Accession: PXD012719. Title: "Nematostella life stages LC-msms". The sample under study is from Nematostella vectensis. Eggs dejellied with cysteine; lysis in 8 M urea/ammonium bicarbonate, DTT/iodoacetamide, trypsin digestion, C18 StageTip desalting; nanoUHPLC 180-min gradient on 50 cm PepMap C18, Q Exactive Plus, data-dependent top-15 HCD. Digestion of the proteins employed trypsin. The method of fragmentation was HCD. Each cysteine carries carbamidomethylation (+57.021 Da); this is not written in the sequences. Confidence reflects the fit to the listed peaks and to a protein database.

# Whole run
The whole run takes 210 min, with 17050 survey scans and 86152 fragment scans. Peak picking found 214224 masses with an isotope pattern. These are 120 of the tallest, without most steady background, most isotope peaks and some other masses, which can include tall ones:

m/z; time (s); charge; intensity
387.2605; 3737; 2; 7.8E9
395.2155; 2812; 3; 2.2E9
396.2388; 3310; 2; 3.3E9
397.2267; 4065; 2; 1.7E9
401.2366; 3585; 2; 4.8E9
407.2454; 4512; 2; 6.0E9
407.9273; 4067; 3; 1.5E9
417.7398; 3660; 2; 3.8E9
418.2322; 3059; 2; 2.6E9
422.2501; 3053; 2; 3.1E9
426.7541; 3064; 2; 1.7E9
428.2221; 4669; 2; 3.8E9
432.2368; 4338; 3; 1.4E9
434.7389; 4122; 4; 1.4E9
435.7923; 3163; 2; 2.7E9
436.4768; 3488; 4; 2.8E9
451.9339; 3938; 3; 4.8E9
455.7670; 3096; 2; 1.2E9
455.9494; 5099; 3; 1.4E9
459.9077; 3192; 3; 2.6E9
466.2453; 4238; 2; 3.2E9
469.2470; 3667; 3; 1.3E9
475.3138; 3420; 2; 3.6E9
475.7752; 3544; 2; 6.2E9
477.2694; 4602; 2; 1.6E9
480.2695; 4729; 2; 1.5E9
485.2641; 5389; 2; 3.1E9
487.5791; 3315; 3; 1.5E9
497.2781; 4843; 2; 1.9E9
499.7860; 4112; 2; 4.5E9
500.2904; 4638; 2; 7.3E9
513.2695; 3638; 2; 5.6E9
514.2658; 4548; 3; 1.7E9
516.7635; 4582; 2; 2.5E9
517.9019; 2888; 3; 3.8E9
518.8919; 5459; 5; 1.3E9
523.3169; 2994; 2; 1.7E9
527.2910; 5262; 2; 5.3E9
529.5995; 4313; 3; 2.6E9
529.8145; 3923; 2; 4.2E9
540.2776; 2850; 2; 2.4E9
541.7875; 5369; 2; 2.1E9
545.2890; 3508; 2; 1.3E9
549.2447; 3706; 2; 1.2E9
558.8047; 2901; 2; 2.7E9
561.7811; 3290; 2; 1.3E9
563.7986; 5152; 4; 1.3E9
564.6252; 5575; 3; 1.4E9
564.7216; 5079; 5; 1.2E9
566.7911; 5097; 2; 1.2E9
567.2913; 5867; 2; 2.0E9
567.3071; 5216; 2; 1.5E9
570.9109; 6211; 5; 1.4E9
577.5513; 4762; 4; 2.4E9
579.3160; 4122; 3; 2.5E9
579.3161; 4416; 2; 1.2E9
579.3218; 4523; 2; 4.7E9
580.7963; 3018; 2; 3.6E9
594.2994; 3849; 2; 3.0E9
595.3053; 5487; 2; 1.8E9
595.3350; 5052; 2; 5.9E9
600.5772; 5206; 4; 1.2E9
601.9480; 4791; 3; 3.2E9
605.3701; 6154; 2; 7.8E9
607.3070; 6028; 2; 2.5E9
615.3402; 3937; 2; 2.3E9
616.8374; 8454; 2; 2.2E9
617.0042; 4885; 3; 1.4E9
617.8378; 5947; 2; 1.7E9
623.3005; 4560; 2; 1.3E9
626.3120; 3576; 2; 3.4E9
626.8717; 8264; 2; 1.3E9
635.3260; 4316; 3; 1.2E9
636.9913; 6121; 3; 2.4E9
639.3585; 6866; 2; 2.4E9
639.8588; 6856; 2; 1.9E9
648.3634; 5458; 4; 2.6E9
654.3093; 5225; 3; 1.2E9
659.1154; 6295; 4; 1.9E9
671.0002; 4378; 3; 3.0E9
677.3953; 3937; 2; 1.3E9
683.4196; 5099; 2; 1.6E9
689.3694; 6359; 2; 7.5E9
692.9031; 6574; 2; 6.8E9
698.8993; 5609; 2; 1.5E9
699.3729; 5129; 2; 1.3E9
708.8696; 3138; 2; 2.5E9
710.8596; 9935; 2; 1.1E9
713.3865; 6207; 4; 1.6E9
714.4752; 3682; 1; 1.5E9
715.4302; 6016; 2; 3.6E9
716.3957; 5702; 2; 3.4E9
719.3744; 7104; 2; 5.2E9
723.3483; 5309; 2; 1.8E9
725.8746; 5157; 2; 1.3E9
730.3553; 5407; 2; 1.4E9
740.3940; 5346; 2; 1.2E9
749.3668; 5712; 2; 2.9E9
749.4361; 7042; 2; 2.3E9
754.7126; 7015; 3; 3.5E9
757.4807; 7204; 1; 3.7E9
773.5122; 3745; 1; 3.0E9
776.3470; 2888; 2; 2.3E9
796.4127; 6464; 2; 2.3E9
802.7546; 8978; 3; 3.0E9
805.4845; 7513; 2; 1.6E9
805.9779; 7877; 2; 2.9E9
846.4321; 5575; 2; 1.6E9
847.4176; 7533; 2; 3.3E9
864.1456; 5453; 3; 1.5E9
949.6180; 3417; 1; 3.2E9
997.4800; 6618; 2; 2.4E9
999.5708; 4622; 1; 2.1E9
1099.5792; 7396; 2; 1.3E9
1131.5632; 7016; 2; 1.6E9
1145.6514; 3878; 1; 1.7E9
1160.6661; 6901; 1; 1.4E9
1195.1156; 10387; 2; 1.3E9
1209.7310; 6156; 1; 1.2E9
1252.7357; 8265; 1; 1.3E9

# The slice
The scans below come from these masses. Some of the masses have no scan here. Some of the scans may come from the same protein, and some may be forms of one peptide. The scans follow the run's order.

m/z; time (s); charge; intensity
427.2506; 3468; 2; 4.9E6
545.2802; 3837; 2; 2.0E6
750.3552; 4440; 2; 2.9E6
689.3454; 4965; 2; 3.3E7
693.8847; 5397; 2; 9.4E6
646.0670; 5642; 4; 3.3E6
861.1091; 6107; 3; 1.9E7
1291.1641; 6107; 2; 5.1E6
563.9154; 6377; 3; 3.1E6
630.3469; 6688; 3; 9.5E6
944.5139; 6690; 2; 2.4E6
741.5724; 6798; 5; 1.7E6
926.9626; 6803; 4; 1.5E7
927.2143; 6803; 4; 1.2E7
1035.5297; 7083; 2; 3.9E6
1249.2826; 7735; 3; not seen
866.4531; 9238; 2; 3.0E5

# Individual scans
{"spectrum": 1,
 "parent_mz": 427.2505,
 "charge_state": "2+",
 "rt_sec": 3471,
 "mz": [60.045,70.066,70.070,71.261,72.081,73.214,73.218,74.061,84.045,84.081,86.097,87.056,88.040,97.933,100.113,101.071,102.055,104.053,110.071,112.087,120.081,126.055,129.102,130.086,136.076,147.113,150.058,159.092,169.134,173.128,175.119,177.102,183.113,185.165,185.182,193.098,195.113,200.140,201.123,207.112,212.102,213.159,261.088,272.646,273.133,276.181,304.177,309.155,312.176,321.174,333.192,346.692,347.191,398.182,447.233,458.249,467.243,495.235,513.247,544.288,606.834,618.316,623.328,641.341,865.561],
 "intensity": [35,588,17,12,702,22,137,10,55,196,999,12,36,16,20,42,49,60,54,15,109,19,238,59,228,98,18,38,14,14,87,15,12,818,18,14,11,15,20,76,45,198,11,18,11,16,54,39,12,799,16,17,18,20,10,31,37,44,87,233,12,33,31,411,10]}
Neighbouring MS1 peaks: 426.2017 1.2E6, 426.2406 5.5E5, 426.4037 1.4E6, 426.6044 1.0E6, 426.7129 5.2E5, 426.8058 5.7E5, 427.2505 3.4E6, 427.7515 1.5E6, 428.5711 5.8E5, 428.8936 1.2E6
Ranked matches: {"VLPPNWK": "75%", "none of these": "25%"}
Source protein: Small ribosomal subunit protein uS15 (NEMVEDRAFT_v1g235818, A7SQP1), if the peptide is right
Fragment annotation: y1 (147.113), y2 (333.192), y3 (447.233), y4 (544.288), y4++ (272.646), y5 (641.341), y5++ (321.174), b2 (213.159), y1-H2O (129.102), y1-NH3 (130.086), a2 (185.165), internal PP (195.113), internal PN (212.102), internal PPN (309.155), internal PNW (398.182), internal PPNW (495.235), P immonium (70.066), V immonium (72.081), K-NH3 immonium (84.081), L/I immonium (86.097), N immonium (87.056), W immonium (159.092)

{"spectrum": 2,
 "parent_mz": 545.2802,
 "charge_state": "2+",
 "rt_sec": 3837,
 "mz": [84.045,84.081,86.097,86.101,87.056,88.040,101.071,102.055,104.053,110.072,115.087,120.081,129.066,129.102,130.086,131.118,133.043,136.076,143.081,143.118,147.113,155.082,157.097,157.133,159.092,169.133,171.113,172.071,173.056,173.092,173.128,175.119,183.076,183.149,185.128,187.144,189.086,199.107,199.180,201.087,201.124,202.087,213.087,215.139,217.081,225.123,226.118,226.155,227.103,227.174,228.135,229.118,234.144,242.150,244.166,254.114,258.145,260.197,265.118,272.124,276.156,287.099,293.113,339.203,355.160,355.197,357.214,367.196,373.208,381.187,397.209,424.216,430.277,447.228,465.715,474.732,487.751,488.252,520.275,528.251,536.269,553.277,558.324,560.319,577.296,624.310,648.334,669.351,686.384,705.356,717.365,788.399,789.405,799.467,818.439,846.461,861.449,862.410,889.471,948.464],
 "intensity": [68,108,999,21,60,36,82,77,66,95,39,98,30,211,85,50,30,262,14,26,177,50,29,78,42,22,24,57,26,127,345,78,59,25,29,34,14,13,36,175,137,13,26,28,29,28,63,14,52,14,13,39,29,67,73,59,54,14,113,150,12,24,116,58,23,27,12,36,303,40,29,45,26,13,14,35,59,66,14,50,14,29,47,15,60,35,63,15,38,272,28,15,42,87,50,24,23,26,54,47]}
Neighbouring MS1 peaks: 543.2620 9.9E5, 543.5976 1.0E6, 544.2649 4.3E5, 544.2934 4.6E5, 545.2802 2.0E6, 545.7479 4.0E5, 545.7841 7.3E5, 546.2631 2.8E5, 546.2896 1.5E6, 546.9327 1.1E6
Ranked matches: {"EAALGAGFPEK": "99%"}
Source protein: Trifunctional enzyme subunit beta, mitochondrial (NEMVEDRAFT_v1g120584, A7SJI9)
Fragment annotation: y1 (147.113), y2 (276.156), y3 (373.208), y4 (520.275), y5 (577.296), y6 (648.334), y7 (705.356), y8 (818.439), y9 (889.471), b2 (201.087), b3 (272.124), y1-H2O (129.102), y1-NH3 (130.086), y2-H2O (258.145), y3-H2O (355.197), b2-H2O (183.076), b3-H2O (254.114), b4-H2O (367.196), b5-H2O (424.216), a1 (102.055), a2 (173.092), internal GA-CO (101.071), internal AA-CO (115.087), internal GA (129.066), internal AA (143.081), internal LG-CO (143.118), internal AL-CO (157.133), internal LG (171.113), internal AL (185.128), internal PE-CO (199.107), internal PE (227.103), internal ALG (242.150), E-H2O immonium (84.045), K-NH3 immonium (84.081), L/I immonium (86.097), F immonium (120.081)

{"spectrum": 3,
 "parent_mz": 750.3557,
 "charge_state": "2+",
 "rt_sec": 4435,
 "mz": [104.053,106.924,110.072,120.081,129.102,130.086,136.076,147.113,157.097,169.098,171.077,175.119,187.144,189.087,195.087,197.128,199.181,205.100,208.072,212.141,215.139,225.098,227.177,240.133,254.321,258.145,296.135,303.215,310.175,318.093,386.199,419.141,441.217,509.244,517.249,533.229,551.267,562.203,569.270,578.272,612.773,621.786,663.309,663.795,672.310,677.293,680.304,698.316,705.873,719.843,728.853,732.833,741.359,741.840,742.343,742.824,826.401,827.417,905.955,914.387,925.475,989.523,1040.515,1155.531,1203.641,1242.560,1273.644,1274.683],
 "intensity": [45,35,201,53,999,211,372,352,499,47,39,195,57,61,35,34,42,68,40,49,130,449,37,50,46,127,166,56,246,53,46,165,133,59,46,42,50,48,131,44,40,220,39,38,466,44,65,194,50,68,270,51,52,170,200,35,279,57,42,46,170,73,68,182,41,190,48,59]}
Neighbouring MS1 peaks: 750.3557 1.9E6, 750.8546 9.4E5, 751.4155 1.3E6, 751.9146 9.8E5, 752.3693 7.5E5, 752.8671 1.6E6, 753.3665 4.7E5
Ranked matches: {"[+43.0058]-LTSDDVKEQMYK": "90%"}
Source protein: Small ribosomal subunit protein uS15 (NEMVEDRAFT_v1g235818, A7SQP1)
Fragment annotation: y1 (147.113), y2 (310.175), y3 (441.217), y4 (569.270), y5 (698.316), y6 (826.401), y7 (925.475), y8 (1040.515), y9 (1155.531), y9++ (578.272), y10 (1242.560), y10++ (621.786), y11++ (672.310), b1 (157.097), b2 (258.145), b11++ (677.293), y1-NH3 (130.086), y4-H2O (551.267), y5-H2O (680.304), y10-H2O++ (612.773), y11-H2O++ (663.309), y11-NH3++ (663.795), b2-H2O (240.133), a1 (129.102), p-H2O++ (741.359), p-NH3++ (741.840), internal TS-H2O (171.077), internal TS (189.087), internal SDD (318.093), internal TSDD (419.141), M immonium (104.053), Y immonium (136.076), p-NH3++ iso1 (742.343)

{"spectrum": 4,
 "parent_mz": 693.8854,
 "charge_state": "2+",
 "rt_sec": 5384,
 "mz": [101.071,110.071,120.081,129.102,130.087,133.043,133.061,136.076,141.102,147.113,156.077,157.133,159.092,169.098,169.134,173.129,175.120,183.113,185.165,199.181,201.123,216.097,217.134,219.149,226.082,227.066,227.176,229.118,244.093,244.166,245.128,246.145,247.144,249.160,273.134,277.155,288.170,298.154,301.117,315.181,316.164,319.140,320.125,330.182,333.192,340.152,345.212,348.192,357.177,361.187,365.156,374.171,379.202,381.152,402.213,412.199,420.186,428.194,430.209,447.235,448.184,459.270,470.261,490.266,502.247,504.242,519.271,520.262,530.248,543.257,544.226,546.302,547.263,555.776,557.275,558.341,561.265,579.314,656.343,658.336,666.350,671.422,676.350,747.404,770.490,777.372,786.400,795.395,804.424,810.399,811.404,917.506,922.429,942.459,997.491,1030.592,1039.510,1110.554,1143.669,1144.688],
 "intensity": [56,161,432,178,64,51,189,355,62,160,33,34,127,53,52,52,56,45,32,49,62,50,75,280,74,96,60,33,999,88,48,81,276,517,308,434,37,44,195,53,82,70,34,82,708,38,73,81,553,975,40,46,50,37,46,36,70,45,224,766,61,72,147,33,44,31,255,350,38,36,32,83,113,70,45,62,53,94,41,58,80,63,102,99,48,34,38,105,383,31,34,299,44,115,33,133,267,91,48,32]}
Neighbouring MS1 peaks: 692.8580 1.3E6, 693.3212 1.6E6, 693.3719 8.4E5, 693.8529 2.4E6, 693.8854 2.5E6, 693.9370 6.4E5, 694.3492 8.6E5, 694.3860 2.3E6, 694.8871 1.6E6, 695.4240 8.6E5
Ranked matches: {"DQLLLGPAYATPK": "99%"}
Source protein: Trifunctional enzyme subunit beta, mitochondrial (NEMVEDRAFT_v1g120584, A7SJI9)
Fragment annotation: y1 (147.113), y2 (244.166), y3 (345.212), y5 (579.314), y7 (747.404), y8 (804.424), y9 (917.506), y10 (1030.592), y11 (1143.669), b2 (244.093), b3 (357.177), b4 (470.261), y1-H2O (129.102), y1-NH3 (130.087), b2-H2O (226.082), b2-NH3 (227.066), b3-NH3 (340.152), a2 (216.097), internal PAYAT (504.242), Q immonium (101.071), Y immonium (136.076)

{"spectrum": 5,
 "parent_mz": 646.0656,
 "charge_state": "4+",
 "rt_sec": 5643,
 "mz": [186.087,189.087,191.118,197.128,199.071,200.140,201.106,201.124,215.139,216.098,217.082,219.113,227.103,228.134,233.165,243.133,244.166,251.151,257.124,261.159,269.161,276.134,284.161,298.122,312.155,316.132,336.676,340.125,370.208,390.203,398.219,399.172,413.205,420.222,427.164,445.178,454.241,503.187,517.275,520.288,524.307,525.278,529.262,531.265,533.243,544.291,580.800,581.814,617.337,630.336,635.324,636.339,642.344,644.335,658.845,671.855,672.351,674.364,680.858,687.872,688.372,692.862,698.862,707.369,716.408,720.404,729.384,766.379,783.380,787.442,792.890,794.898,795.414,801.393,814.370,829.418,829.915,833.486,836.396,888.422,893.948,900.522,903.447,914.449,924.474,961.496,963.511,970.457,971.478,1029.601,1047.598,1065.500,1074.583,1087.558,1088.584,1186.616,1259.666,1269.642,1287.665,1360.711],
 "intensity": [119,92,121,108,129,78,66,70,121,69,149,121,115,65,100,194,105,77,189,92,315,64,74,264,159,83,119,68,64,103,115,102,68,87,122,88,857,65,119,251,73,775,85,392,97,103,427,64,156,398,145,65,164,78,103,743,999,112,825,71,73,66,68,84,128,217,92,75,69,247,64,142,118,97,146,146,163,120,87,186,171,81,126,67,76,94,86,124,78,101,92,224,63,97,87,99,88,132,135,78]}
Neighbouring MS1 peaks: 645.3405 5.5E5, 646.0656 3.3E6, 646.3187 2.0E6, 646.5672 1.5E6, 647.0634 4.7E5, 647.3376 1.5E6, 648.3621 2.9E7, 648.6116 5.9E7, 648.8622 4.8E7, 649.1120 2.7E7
Ranked matches: no peptide assigned

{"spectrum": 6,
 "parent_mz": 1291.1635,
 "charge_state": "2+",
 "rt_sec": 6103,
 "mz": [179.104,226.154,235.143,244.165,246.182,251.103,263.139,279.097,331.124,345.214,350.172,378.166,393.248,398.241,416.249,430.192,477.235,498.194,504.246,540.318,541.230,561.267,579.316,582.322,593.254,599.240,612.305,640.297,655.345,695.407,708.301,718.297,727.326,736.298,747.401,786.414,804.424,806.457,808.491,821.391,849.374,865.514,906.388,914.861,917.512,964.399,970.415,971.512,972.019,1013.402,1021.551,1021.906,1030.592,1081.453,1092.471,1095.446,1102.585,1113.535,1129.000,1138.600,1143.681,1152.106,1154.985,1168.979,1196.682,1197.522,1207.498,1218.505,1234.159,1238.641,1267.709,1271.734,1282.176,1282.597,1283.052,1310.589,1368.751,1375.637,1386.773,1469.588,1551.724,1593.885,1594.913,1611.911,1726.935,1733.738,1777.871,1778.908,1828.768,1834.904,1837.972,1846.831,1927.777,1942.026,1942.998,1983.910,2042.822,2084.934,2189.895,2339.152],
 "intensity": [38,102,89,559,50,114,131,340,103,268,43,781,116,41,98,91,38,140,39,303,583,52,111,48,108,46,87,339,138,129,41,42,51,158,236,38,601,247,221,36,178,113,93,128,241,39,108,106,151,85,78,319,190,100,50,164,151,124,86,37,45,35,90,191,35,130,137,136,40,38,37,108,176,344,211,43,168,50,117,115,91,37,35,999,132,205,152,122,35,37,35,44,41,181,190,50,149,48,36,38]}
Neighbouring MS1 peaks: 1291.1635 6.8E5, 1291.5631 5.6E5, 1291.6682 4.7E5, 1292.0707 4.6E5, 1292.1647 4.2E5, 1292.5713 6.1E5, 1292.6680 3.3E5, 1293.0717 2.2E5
Against scan 4, the neutral mass is about 1194.56 Da heavier. The peaks in common include scan 4's y2, y3, y5, y7, y8, y9, y10 and y11. Moved by the same mass: that scan's b3 to 1551.724 (b13 here).
Ranked matches: {"DYVYVSQDPKDQLLLGPAYATPK": "99%"}
Source protein: Trifunctional enzyme subunit beta, mitochondrial (NEMVEDRAFT_v1g120584, A7SJI9)
Fragment annotation: y2 (244.165), y3 (345.214), y4 (416.249), y5 (579.316), y7 (747.401), y8 (804.424), y9 (917.512), y10 (1030.592), y11 (1143.681), y12 (1271.734), y13 (1386.773), y15 (1611.911), y15++ (806.457), y16 (1726.935), y18 (1942.026), y18++ (971.512), y20++ (1102.585), y21++ (1152.106), b2 (279.097), b3 (378.166), b4 (541.230), b5 (640.297), b6 (727.326), b8 (970.415), b11 (1310.589), b13 (1551.724), b16 (1834.904), y2-H2O (226.154), y4-H2O (398.241), y8-H2O (786.414), y13-H2O (1368.751), y15-H2O (1593.885), y17-NH3 (1837.972), a2 (251.103), a3 (350.172), a5 (612.305), a11 (1282.597), internal YV-CO (235.143), internal YV (263.139), internal SQD (331.124), internal VSQD (430.192), internal PAYAT (504.246), internal PKDQL (582.322), internal PKDQLL (695.407), y18++ iso1 (972.019)

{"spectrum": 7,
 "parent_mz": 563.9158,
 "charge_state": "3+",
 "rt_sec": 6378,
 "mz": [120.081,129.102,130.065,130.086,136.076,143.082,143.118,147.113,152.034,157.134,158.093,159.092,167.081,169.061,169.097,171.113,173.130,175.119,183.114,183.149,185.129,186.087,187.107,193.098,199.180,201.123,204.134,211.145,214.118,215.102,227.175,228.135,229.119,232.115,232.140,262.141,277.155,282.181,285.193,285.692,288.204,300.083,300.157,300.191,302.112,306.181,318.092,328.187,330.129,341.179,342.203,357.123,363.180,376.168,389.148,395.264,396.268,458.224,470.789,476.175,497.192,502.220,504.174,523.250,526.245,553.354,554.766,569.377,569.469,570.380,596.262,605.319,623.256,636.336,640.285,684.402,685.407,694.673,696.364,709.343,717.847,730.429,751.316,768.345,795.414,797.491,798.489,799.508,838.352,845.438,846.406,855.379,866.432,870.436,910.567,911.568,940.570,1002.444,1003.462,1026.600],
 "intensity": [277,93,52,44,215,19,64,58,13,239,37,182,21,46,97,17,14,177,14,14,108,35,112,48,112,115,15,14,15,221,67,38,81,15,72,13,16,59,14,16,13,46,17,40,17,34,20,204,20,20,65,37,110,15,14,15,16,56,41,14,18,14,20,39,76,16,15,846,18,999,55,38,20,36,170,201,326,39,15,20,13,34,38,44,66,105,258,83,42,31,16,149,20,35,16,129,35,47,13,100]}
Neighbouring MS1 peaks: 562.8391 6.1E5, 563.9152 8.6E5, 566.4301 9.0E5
Ranked matches: {"ALDSDWFSQNYMGR": "99%"}
Source protein: Trifunctional enzyme subunit beta, mitochondrial (NEMVEDRAFT_v1g120584, A7SJI9)
Fragment annotation: y1 (175.119), y2 (232.140), y3 (363.180), y4 (526.245), y5 (640.285), y6 (768.345), y7 (855.379), y8 (1002.444), b2 (185.129), b3 (300.157), b5 (502.220), y1-NH3 (158.093), y5-NH3 (623.256), y6-NH3 (751.316), y7-NH3 (838.352), a2 (157.134), internal DSD-H2O (300.083), internal DSD (318.092), internal SDW (389.148), internal DSDW (504.174), F immonium (120.081), Y immonium (136.076), W immonium (159.092)

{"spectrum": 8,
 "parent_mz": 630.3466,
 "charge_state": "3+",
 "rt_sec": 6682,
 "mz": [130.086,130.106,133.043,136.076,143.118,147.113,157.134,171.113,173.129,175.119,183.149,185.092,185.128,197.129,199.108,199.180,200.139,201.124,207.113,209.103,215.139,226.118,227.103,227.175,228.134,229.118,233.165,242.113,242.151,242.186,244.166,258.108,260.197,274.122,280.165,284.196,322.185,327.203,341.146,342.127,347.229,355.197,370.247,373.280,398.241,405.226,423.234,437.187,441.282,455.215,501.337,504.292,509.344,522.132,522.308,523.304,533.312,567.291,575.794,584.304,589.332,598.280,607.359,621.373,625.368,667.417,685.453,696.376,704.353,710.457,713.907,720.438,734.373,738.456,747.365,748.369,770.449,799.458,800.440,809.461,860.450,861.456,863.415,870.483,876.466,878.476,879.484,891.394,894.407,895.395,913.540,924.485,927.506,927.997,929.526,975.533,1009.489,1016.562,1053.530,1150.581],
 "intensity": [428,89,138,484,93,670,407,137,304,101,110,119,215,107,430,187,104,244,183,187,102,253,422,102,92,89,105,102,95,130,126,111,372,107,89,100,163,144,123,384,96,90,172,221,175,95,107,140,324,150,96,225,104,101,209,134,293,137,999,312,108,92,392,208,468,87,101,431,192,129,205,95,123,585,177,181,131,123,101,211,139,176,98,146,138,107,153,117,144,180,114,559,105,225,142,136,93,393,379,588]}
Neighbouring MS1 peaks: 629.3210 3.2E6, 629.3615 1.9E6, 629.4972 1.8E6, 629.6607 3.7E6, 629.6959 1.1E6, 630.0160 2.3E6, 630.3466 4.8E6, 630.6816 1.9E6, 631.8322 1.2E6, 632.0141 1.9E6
Ranked matches: {"AKGLAPSLPEDLYCLIK via the M+1 peak": "99%"}
Source protein: Small ribosomal subunit protein uS15 (NEMVEDRAFT_v1g235818, A7SQP1)
Fragment annotation: y1 (147.113), y2 (260.197), y3 (373.280), y4 (533.312), y5 (696.376), y6 (809.461), y7 (924.485), y8 (1053.530), y9 (1150.581), y9++ (575.794), b2 (200.139), b4 (370.247), b5 (441.282), b7 (625.368), b8 (738.456), y1-NH3 (130.086), y2-H2O (242.186), b7-H2O (607.359), b8-H2O (720.438), a8 (710.457), internal GLA (242.151), internal PED (342.127), internal LYC (437.187), internal LPED (455.215), C(cam) immonium (133.043), Y immonium (136.076)

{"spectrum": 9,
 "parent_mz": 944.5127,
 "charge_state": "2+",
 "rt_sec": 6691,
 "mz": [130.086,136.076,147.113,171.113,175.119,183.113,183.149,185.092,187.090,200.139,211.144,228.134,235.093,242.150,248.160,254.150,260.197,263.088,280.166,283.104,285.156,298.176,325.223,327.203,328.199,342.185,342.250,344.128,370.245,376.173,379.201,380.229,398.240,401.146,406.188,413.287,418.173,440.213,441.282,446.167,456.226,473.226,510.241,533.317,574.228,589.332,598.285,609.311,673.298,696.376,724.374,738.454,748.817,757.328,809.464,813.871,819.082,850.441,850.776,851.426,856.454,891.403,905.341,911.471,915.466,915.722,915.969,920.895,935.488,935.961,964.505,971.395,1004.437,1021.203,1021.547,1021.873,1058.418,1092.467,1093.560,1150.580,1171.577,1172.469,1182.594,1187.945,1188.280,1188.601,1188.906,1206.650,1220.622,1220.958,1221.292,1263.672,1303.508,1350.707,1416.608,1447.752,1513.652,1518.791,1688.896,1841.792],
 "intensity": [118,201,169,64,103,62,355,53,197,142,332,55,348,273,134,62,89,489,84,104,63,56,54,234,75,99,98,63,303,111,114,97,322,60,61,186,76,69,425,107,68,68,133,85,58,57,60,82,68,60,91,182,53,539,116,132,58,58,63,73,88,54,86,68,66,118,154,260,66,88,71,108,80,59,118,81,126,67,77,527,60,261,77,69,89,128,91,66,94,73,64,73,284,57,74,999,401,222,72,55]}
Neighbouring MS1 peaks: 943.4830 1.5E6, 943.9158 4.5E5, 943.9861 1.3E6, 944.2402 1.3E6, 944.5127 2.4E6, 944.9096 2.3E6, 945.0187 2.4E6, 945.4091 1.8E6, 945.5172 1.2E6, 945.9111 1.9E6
Ranked matches: {"AKGLAPSLPEDLYCLIK": "99%"}
Source protein: Small ribosomal subunit protein uS15 (NEMVEDRAFT_v1g235818, A7SQP1)
Fragment annotation: y1 (147.113), y2 (260.197), y4 (533.317), y5 (696.376), y6 (809.464), y9 (1150.580), y10 (1263.672), y11 (1350.707), y12 (1447.752), y12++ (724.374), y13 (1518.791), y15 (1688.896), b2 (200.139), b4 (370.245), b5 (441.282), b8 (738.454), y1-NH3 (130.086), b2-NH3 (183.113), a4 (342.250), a5 (413.287), internal GLA (242.150), internal PSL-H2O (280.166), internal PSL (298.176), Y immonium (136.076)

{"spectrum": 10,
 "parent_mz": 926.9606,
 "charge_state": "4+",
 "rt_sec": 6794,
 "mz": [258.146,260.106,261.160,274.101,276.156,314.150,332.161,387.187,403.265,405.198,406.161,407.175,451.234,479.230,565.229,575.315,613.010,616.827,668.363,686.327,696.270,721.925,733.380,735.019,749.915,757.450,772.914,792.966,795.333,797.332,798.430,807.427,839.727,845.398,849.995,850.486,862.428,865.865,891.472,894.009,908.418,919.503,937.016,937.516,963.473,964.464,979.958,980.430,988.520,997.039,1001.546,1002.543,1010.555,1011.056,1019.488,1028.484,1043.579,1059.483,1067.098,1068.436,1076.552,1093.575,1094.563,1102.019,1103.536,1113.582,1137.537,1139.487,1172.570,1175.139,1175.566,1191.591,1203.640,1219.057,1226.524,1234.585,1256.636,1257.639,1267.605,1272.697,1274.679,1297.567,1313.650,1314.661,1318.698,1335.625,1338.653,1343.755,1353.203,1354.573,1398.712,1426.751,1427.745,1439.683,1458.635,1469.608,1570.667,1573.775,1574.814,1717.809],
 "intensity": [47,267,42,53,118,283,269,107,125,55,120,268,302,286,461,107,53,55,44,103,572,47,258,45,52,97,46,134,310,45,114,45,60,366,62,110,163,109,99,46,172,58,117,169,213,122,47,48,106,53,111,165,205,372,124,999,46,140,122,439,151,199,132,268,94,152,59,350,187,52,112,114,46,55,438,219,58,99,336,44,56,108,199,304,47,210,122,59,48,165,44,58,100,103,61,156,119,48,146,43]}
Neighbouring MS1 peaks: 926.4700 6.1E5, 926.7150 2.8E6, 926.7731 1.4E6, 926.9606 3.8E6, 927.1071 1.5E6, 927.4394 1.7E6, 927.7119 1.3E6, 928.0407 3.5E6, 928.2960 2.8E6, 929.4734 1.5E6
Ranked matches: {"LKPAFIRPFGTITAANSSFLTDGASACLVMCEEK via the M+2 peak": "85%", "LKPAFIRPFGTITAAN[+0.9840]SSFLTDGASACLVMCEEK via the M+1 peak": "10%"}
Source protein: Trifunctional enzyme subunit beta, mitochondrial (NEMVEDRAFT_v1g120584, A7SJI9)
Fragment annotation (best match): y2 (276.156), y3 (405.198), y4 (565.229), y5 (696.270), y6 (795.333), y7 (908.418), y8 (1068.436), y9 (1139.487), y10 (1226.524), y11 (1297.567), y12 (1354.573), y13 (1469.608), y14 (1570.667), y29++ (1573.775), b13++ (721.925), b14++ (757.450), b15++ (792.966), b16++ (849.995), b18++ (937.016), b19++ (1010.555), b20++ (1067.098), b22++ (1175.139), b23++ (1203.640), y2-H2O (258.146), y3-H2O (387.187), b19-H2O++ (1001.546), internal TDG (274.101), b18++ iso1 (937.516), b19++ iso1 (1011.056)

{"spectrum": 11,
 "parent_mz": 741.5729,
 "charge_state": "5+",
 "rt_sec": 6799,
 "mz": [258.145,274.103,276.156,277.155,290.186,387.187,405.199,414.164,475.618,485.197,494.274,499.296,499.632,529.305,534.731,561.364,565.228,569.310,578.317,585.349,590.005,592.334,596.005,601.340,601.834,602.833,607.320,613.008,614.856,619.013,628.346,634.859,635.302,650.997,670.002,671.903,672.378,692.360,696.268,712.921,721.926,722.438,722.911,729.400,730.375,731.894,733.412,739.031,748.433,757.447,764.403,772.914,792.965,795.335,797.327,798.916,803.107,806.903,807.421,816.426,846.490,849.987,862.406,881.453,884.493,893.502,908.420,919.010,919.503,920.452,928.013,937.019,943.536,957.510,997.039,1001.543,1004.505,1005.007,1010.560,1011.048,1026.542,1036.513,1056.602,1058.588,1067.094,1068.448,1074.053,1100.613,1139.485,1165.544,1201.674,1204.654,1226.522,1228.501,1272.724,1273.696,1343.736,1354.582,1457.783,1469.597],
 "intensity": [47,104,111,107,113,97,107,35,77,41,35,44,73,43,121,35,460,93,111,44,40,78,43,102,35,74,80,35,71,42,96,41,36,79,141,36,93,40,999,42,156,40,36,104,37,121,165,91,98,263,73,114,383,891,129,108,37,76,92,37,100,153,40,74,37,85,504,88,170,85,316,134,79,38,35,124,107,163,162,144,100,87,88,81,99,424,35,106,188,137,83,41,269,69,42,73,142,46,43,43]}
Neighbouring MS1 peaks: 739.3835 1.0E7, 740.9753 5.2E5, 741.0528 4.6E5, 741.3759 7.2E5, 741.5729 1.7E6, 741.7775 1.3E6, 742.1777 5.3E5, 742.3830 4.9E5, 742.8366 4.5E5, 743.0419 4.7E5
Ranked matches: {"LKPAFIRPFGTITAANSSFLTDGASACLVMCEEK via the M+1 peak": "99%"}
Source protein: Trifunctional enzyme subunit beta, mitochondrial (NEMVEDRAFT_v1g120584, A7SJI9)
Fragment annotation: y2 (276.156), y3 (405.199), y4 (565.228), y5 (696.268), y6 (795.335), y7 (908.420), y8 (1068.448), y8++ (534.731), y9 (1139.485), y10 (1226.522), y12 (1354.582), y13 (1469.597), b11++ (614.856), b13++ (721.926), b14++ (757.447), b15++ (792.965), b16++ (849.987), b17++ (893.502), b17+++ (596.005), b18++ (937.019), b19++ (1010.560), b20++ (1067.094), y2-H2O (258.145), y3-H2O (387.187), b13-H2O++ (712.921), b14-H2O++ (748.433), b17-H2O++ (884.493), b18-H2O++ (928.013), b19-H2O++ (1001.543), b20-NH3++ (1058.588), internal TDG (274.103), internal PAFIR (585.349)

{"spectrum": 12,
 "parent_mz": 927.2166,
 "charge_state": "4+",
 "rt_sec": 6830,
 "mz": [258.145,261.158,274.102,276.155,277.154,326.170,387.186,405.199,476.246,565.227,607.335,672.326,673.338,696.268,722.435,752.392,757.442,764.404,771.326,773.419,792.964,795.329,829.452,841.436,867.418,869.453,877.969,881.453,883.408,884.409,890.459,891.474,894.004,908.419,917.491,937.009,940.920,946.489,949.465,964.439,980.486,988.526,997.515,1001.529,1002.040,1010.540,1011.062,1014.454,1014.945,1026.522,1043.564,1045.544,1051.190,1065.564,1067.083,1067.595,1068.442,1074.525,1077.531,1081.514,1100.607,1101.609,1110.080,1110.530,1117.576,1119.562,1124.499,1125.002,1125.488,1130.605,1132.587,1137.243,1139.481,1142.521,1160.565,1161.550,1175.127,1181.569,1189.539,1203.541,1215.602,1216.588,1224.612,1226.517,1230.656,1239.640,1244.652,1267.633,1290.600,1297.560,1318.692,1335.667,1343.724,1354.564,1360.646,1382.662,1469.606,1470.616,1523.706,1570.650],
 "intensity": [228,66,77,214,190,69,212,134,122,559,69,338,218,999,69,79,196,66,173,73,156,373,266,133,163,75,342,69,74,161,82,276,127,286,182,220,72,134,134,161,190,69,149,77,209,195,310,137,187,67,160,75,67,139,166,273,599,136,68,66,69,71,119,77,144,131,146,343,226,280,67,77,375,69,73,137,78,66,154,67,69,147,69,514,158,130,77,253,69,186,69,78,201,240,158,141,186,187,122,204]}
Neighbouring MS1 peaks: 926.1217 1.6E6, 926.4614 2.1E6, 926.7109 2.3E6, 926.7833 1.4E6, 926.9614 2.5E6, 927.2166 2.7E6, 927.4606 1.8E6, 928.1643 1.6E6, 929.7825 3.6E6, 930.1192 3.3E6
Ranked matches: {"LKPAFIRPFGTITAANSSFLTDGASACLVMCEEK via the M+3 peak": "98%"}
Source protein: Trifunctional enzyme subunit beta, mitochondrial (NEMVEDRAFT_v1g120584, A7SJI9)
Fragment annotation: y2 (276.155), y3 (405.199), y4 (565.227), y5 (696.268), y6 (795.329), y7 (908.419), y8 (1068.442), y9 (1139.481), y10 (1226.517), y11 (1297.560), y12 (1354.564), y13 (1469.606), y14 (1570.650), b14++ (757.442), b15++ (792.964), b18++ (937.009), b19++ (1010.540), b20++ (1067.083), b22++ (1175.127), y2-H2O (258.145), y3-H2O (387.186), b19-NH3++ (1002.040), b24-NH3++ (1230.656), internal TDG (274.102), y13 iso1 (1470.616)

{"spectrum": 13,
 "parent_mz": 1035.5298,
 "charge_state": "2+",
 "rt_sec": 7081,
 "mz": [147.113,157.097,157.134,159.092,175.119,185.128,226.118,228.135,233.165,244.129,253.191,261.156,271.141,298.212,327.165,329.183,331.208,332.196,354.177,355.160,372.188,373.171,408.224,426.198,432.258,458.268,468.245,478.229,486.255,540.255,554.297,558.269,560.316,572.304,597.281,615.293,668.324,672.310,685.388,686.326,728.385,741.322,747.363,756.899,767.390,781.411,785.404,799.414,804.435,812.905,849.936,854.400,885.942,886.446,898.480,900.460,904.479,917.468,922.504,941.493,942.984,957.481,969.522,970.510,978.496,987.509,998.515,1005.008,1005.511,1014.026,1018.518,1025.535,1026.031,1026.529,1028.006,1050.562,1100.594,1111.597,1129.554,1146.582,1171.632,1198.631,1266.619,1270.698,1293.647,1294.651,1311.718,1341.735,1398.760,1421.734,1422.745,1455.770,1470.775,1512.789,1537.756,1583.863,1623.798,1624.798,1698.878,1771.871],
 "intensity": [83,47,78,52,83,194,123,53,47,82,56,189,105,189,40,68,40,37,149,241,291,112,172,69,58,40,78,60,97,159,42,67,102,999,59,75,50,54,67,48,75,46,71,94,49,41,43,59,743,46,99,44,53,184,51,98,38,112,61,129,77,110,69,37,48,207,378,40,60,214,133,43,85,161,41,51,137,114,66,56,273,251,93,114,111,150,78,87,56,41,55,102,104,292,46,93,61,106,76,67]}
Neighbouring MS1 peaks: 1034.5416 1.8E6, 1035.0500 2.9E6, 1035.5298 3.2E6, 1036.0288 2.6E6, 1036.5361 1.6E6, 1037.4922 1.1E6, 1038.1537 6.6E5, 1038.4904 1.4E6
Ranked matches: {"[+43.0058]-LNTWGGSLSIGHPFGATGVR": "85%", "none of these": "15%"}
Source protein: Trifunctional enzyme subunit beta, mitochondrial (NEMVEDRAFT_v1g120584, A7SJI9)
Fragment annotation: y1 (175.119), y3 (331.208), y4 (432.258), y6 (560.316), y8 (804.435), y9 (941.493), y10 (998.515), y11 (1111.597), y12 (1198.631), y13 (1311.718), y14 (1398.760), y15 (1455.770), y15++ (728.385), y16 (1512.789), y16++ (756.899), y17 (1698.878), y17++ (849.936), y18++ (900.460), y19++ (957.481), b1 (157.097), b2 (271.141), b3 (372.188), b4 (558.269), b5 (615.293), b6 (672.310), b11 (1129.554), b12 (1266.619), b3-H2O (354.177), b3-NH3 (355.160), b4-H2O (540.255), b5-H2O (597.281), b7-H2O (741.322), b14-NH3++ (747.363), p-H2O++ (1026.529), internal ATGV (329.183), W immonium (159.092)

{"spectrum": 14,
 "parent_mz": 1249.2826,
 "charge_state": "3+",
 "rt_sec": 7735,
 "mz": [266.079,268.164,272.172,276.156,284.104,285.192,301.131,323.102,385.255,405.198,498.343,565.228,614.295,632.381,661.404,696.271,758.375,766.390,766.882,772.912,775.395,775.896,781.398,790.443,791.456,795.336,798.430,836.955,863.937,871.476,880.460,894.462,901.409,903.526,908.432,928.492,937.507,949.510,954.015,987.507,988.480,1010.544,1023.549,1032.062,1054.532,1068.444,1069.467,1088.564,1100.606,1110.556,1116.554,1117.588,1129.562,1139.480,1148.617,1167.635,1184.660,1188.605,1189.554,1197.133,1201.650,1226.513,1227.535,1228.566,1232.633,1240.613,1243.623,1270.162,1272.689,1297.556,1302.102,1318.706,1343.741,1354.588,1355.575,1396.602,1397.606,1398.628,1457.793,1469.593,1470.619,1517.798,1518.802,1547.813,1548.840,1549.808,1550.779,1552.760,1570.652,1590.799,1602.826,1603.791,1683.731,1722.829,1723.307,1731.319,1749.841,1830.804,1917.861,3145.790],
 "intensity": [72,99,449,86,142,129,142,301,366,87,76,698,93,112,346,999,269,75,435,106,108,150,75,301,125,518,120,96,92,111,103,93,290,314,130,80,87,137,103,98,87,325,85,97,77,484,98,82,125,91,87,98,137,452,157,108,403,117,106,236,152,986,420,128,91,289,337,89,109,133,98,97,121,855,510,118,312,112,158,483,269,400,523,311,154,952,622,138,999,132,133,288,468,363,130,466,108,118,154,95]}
Ranked matches: {"LK[+43.0058]PAFIRPFGTITAANSSFLTDGASACLVMCEEK": "55%", "none of these": "45%"}
Source protein: Trifunctional enzyme subunit beta, mitochondrial (NEMVEDRAFT_v1g120584, A7SJI9), if the peptide is right
Fragment annotation: y2 (276.156), y3 (405.198), y4 (565.228), y5 (696.271), y6 (795.336), y7 (908.432), y8 (1068.444), y9 (1139.480), y10 (1226.513), y11 (1297.556), y12 (1354.588), y13 (1469.593), y14 (1570.652), y15 (1683.731), y16 (1830.804), y17 (1917.861), y32++ (1731.319), b2 (285.192), b16++ (871.476), b19++ (1032.062), y32-NH3++ (1722.829), b2-NH3 (268.164), b18-H2O++ (949.510), b19-NH3++ (1023.549), p-NH3+++ (1243.623)

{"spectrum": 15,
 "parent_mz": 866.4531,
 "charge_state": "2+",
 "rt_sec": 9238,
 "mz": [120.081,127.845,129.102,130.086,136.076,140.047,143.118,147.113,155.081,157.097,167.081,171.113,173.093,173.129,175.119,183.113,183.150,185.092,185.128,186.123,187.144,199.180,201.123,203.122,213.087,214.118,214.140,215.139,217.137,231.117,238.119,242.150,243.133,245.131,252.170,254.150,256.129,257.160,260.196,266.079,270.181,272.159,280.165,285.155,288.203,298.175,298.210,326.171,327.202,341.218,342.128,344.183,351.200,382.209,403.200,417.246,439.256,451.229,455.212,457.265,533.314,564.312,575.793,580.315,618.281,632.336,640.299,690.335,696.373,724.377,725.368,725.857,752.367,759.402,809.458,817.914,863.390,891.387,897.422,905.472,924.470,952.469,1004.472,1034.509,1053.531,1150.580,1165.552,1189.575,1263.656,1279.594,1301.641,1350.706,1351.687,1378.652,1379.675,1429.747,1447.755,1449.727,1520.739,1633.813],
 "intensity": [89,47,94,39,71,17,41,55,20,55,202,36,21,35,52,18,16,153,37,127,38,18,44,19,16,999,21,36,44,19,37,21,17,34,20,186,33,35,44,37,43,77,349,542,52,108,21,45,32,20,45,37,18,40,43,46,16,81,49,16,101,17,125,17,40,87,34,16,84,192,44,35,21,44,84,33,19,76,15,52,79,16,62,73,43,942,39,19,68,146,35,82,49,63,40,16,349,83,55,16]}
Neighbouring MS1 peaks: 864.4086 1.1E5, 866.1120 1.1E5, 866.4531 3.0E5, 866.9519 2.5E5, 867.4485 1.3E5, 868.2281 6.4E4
Against scan 9, the neutral mass is about 156.12 Da lighter. The peaks in common include that scan's y4, y5, y6, y9, y10, y11, y12 and y12++. Shifted by that mass: scan 9's b4 to 214.118 (b2 here), b5 to 285.155 (b3 here).
Ranked matches: {"[+43.0058]-GLAPSLPEDLYCLIK": "85%", "none of these": "15%"}
Source protein: Small ribosomal subunit protein uS15 (NEMVEDRAFT_v1g235818, A7SQP1)
Fragment annotation: y1 (147.113), y2 (260.196), y4 (533.314), y5 (696.373), y6 (809.458), y8 (1053.531), y9 (1150.580), y9++ (575.793), y10 (1263.656), y10++ (632.336), y11 (1350.706), y12 (1447.755), y12++ (724.377), b2 (214.118), b3 (285.155), b4 (382.209), y1-H2O (129.102), y1-NH3 (130.086), y12-H2O (1429.747), b5-H2O (451.229), b6-H2O (564.312), a2 (186.123), a3 (257.160), internal PS-CO (157.097), internal PS-H2O (167.081), internal SL-CO (173.129), internal SL-H2O (183.113), internal PS (185.092), internal LA (185.128), internal SL (201.123), internal APS-H2O (238.119), internal APS (256.129), internal PSL-H2O (280.165), internal PSL (298.175), internal PED (342.128), internal LPED (455.212), internal PEDLY (618.281), Y immonium (136.076)

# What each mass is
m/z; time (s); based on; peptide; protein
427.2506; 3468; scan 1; VLPPNWK (uncertain); Small ribosomal subunit protein uS15 (A7SQP1), if the peptide is right
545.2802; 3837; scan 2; EAALGAGFPEK; Trifunctional enzyme subunit beta, mitochondrial (A7SJI9)
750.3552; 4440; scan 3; [+43.0058]-LTSDDVKEQMYK; Small ribosomal subunit protein uS15 (A7SQP1)
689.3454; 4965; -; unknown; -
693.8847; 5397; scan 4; DQLLLGPAYATPK; Trifunctional enzyme subunit beta, mitochondrial (A7SJI9)
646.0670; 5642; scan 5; unknown; -
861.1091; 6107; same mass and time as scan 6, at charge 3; DYVYVSQDPKDQLLLGPAYATPK; Trifunctional enzyme subunit beta, mitochondrial (A7SJI9)
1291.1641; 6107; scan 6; DYVYVSQDPKDQLLLGPAYATPK; Trifunctional enzyme subunit beta, mitochondrial (A7SJI9)
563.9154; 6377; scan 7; ALDSDWFSQNYMGR; Trifunctional enzyme subunit beta, mitochondrial (A7SJI9)
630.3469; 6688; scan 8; AKGLAPSLPEDLYCLIK via the M+1 peak; Small ribosomal subunit protein uS15 (A7SQP1)
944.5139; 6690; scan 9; AKGLAPSLPEDLYCLIK; Small ribosomal subunit protein uS15 (A7SQP1)
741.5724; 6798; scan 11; LKPAFIRPFGTITAANSSFLTDGASACLVMCEEK via the M+1 peak; Trifunctional enzyme subunit beta, mitochondrial (A7SJI9)
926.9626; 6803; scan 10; LKPAFIRPFGTITAANSSFLTDGASACLVMCEEK via the M+2 peak; Trifunctional enzyme subunit beta, mitochondrial (A7SJI9)
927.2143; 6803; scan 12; LKPAFIRPFGTITAANSSFLTDGASACLVMCEEK via the M+3 peak; Trifunctional enzyme subunit beta, mitochondrial (A7SJI9)
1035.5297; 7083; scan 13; [+43.0058]-LNTWGGSLSIGHPFGATGVR; Trifunctional enzyme subunit beta, mitochondrial (A7SJI9)
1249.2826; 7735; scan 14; LK[+43.0058]PAFIRPFGTITAANSSFLTDGASACLVMCEEK (uncertain); Trifunctional enzyme subunit beta, mitochondrial (A7SJI9), if the peptide is right
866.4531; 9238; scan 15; [+43.0058]-GLAPSLPEDLYCLIK; Small ribosomal subunit protein uS15 (A7SQP1)

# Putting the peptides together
- Scans 2, 4, 6, 7, 10, 11, 12 and 13: 6 peptides of Trifunctional enzyme subunit beta, mitochondrial (NEMVEDRAFT_v1g120584, A7SJI9). These scans cover residues 80-90, 255-288, 302-324, 355-368 and 380-399 of its 437 residues. Scan 14 may belong here too.
- Scans 3, 8, 9 and 15: 3 peptides of Small ribosomal subunit protein uS15 (NEMVEDRAFT_v1g235818, A7SQP1). These scans cover residues 28-39 and 77-93 of its 151 residues. Scan 1 may belong here too.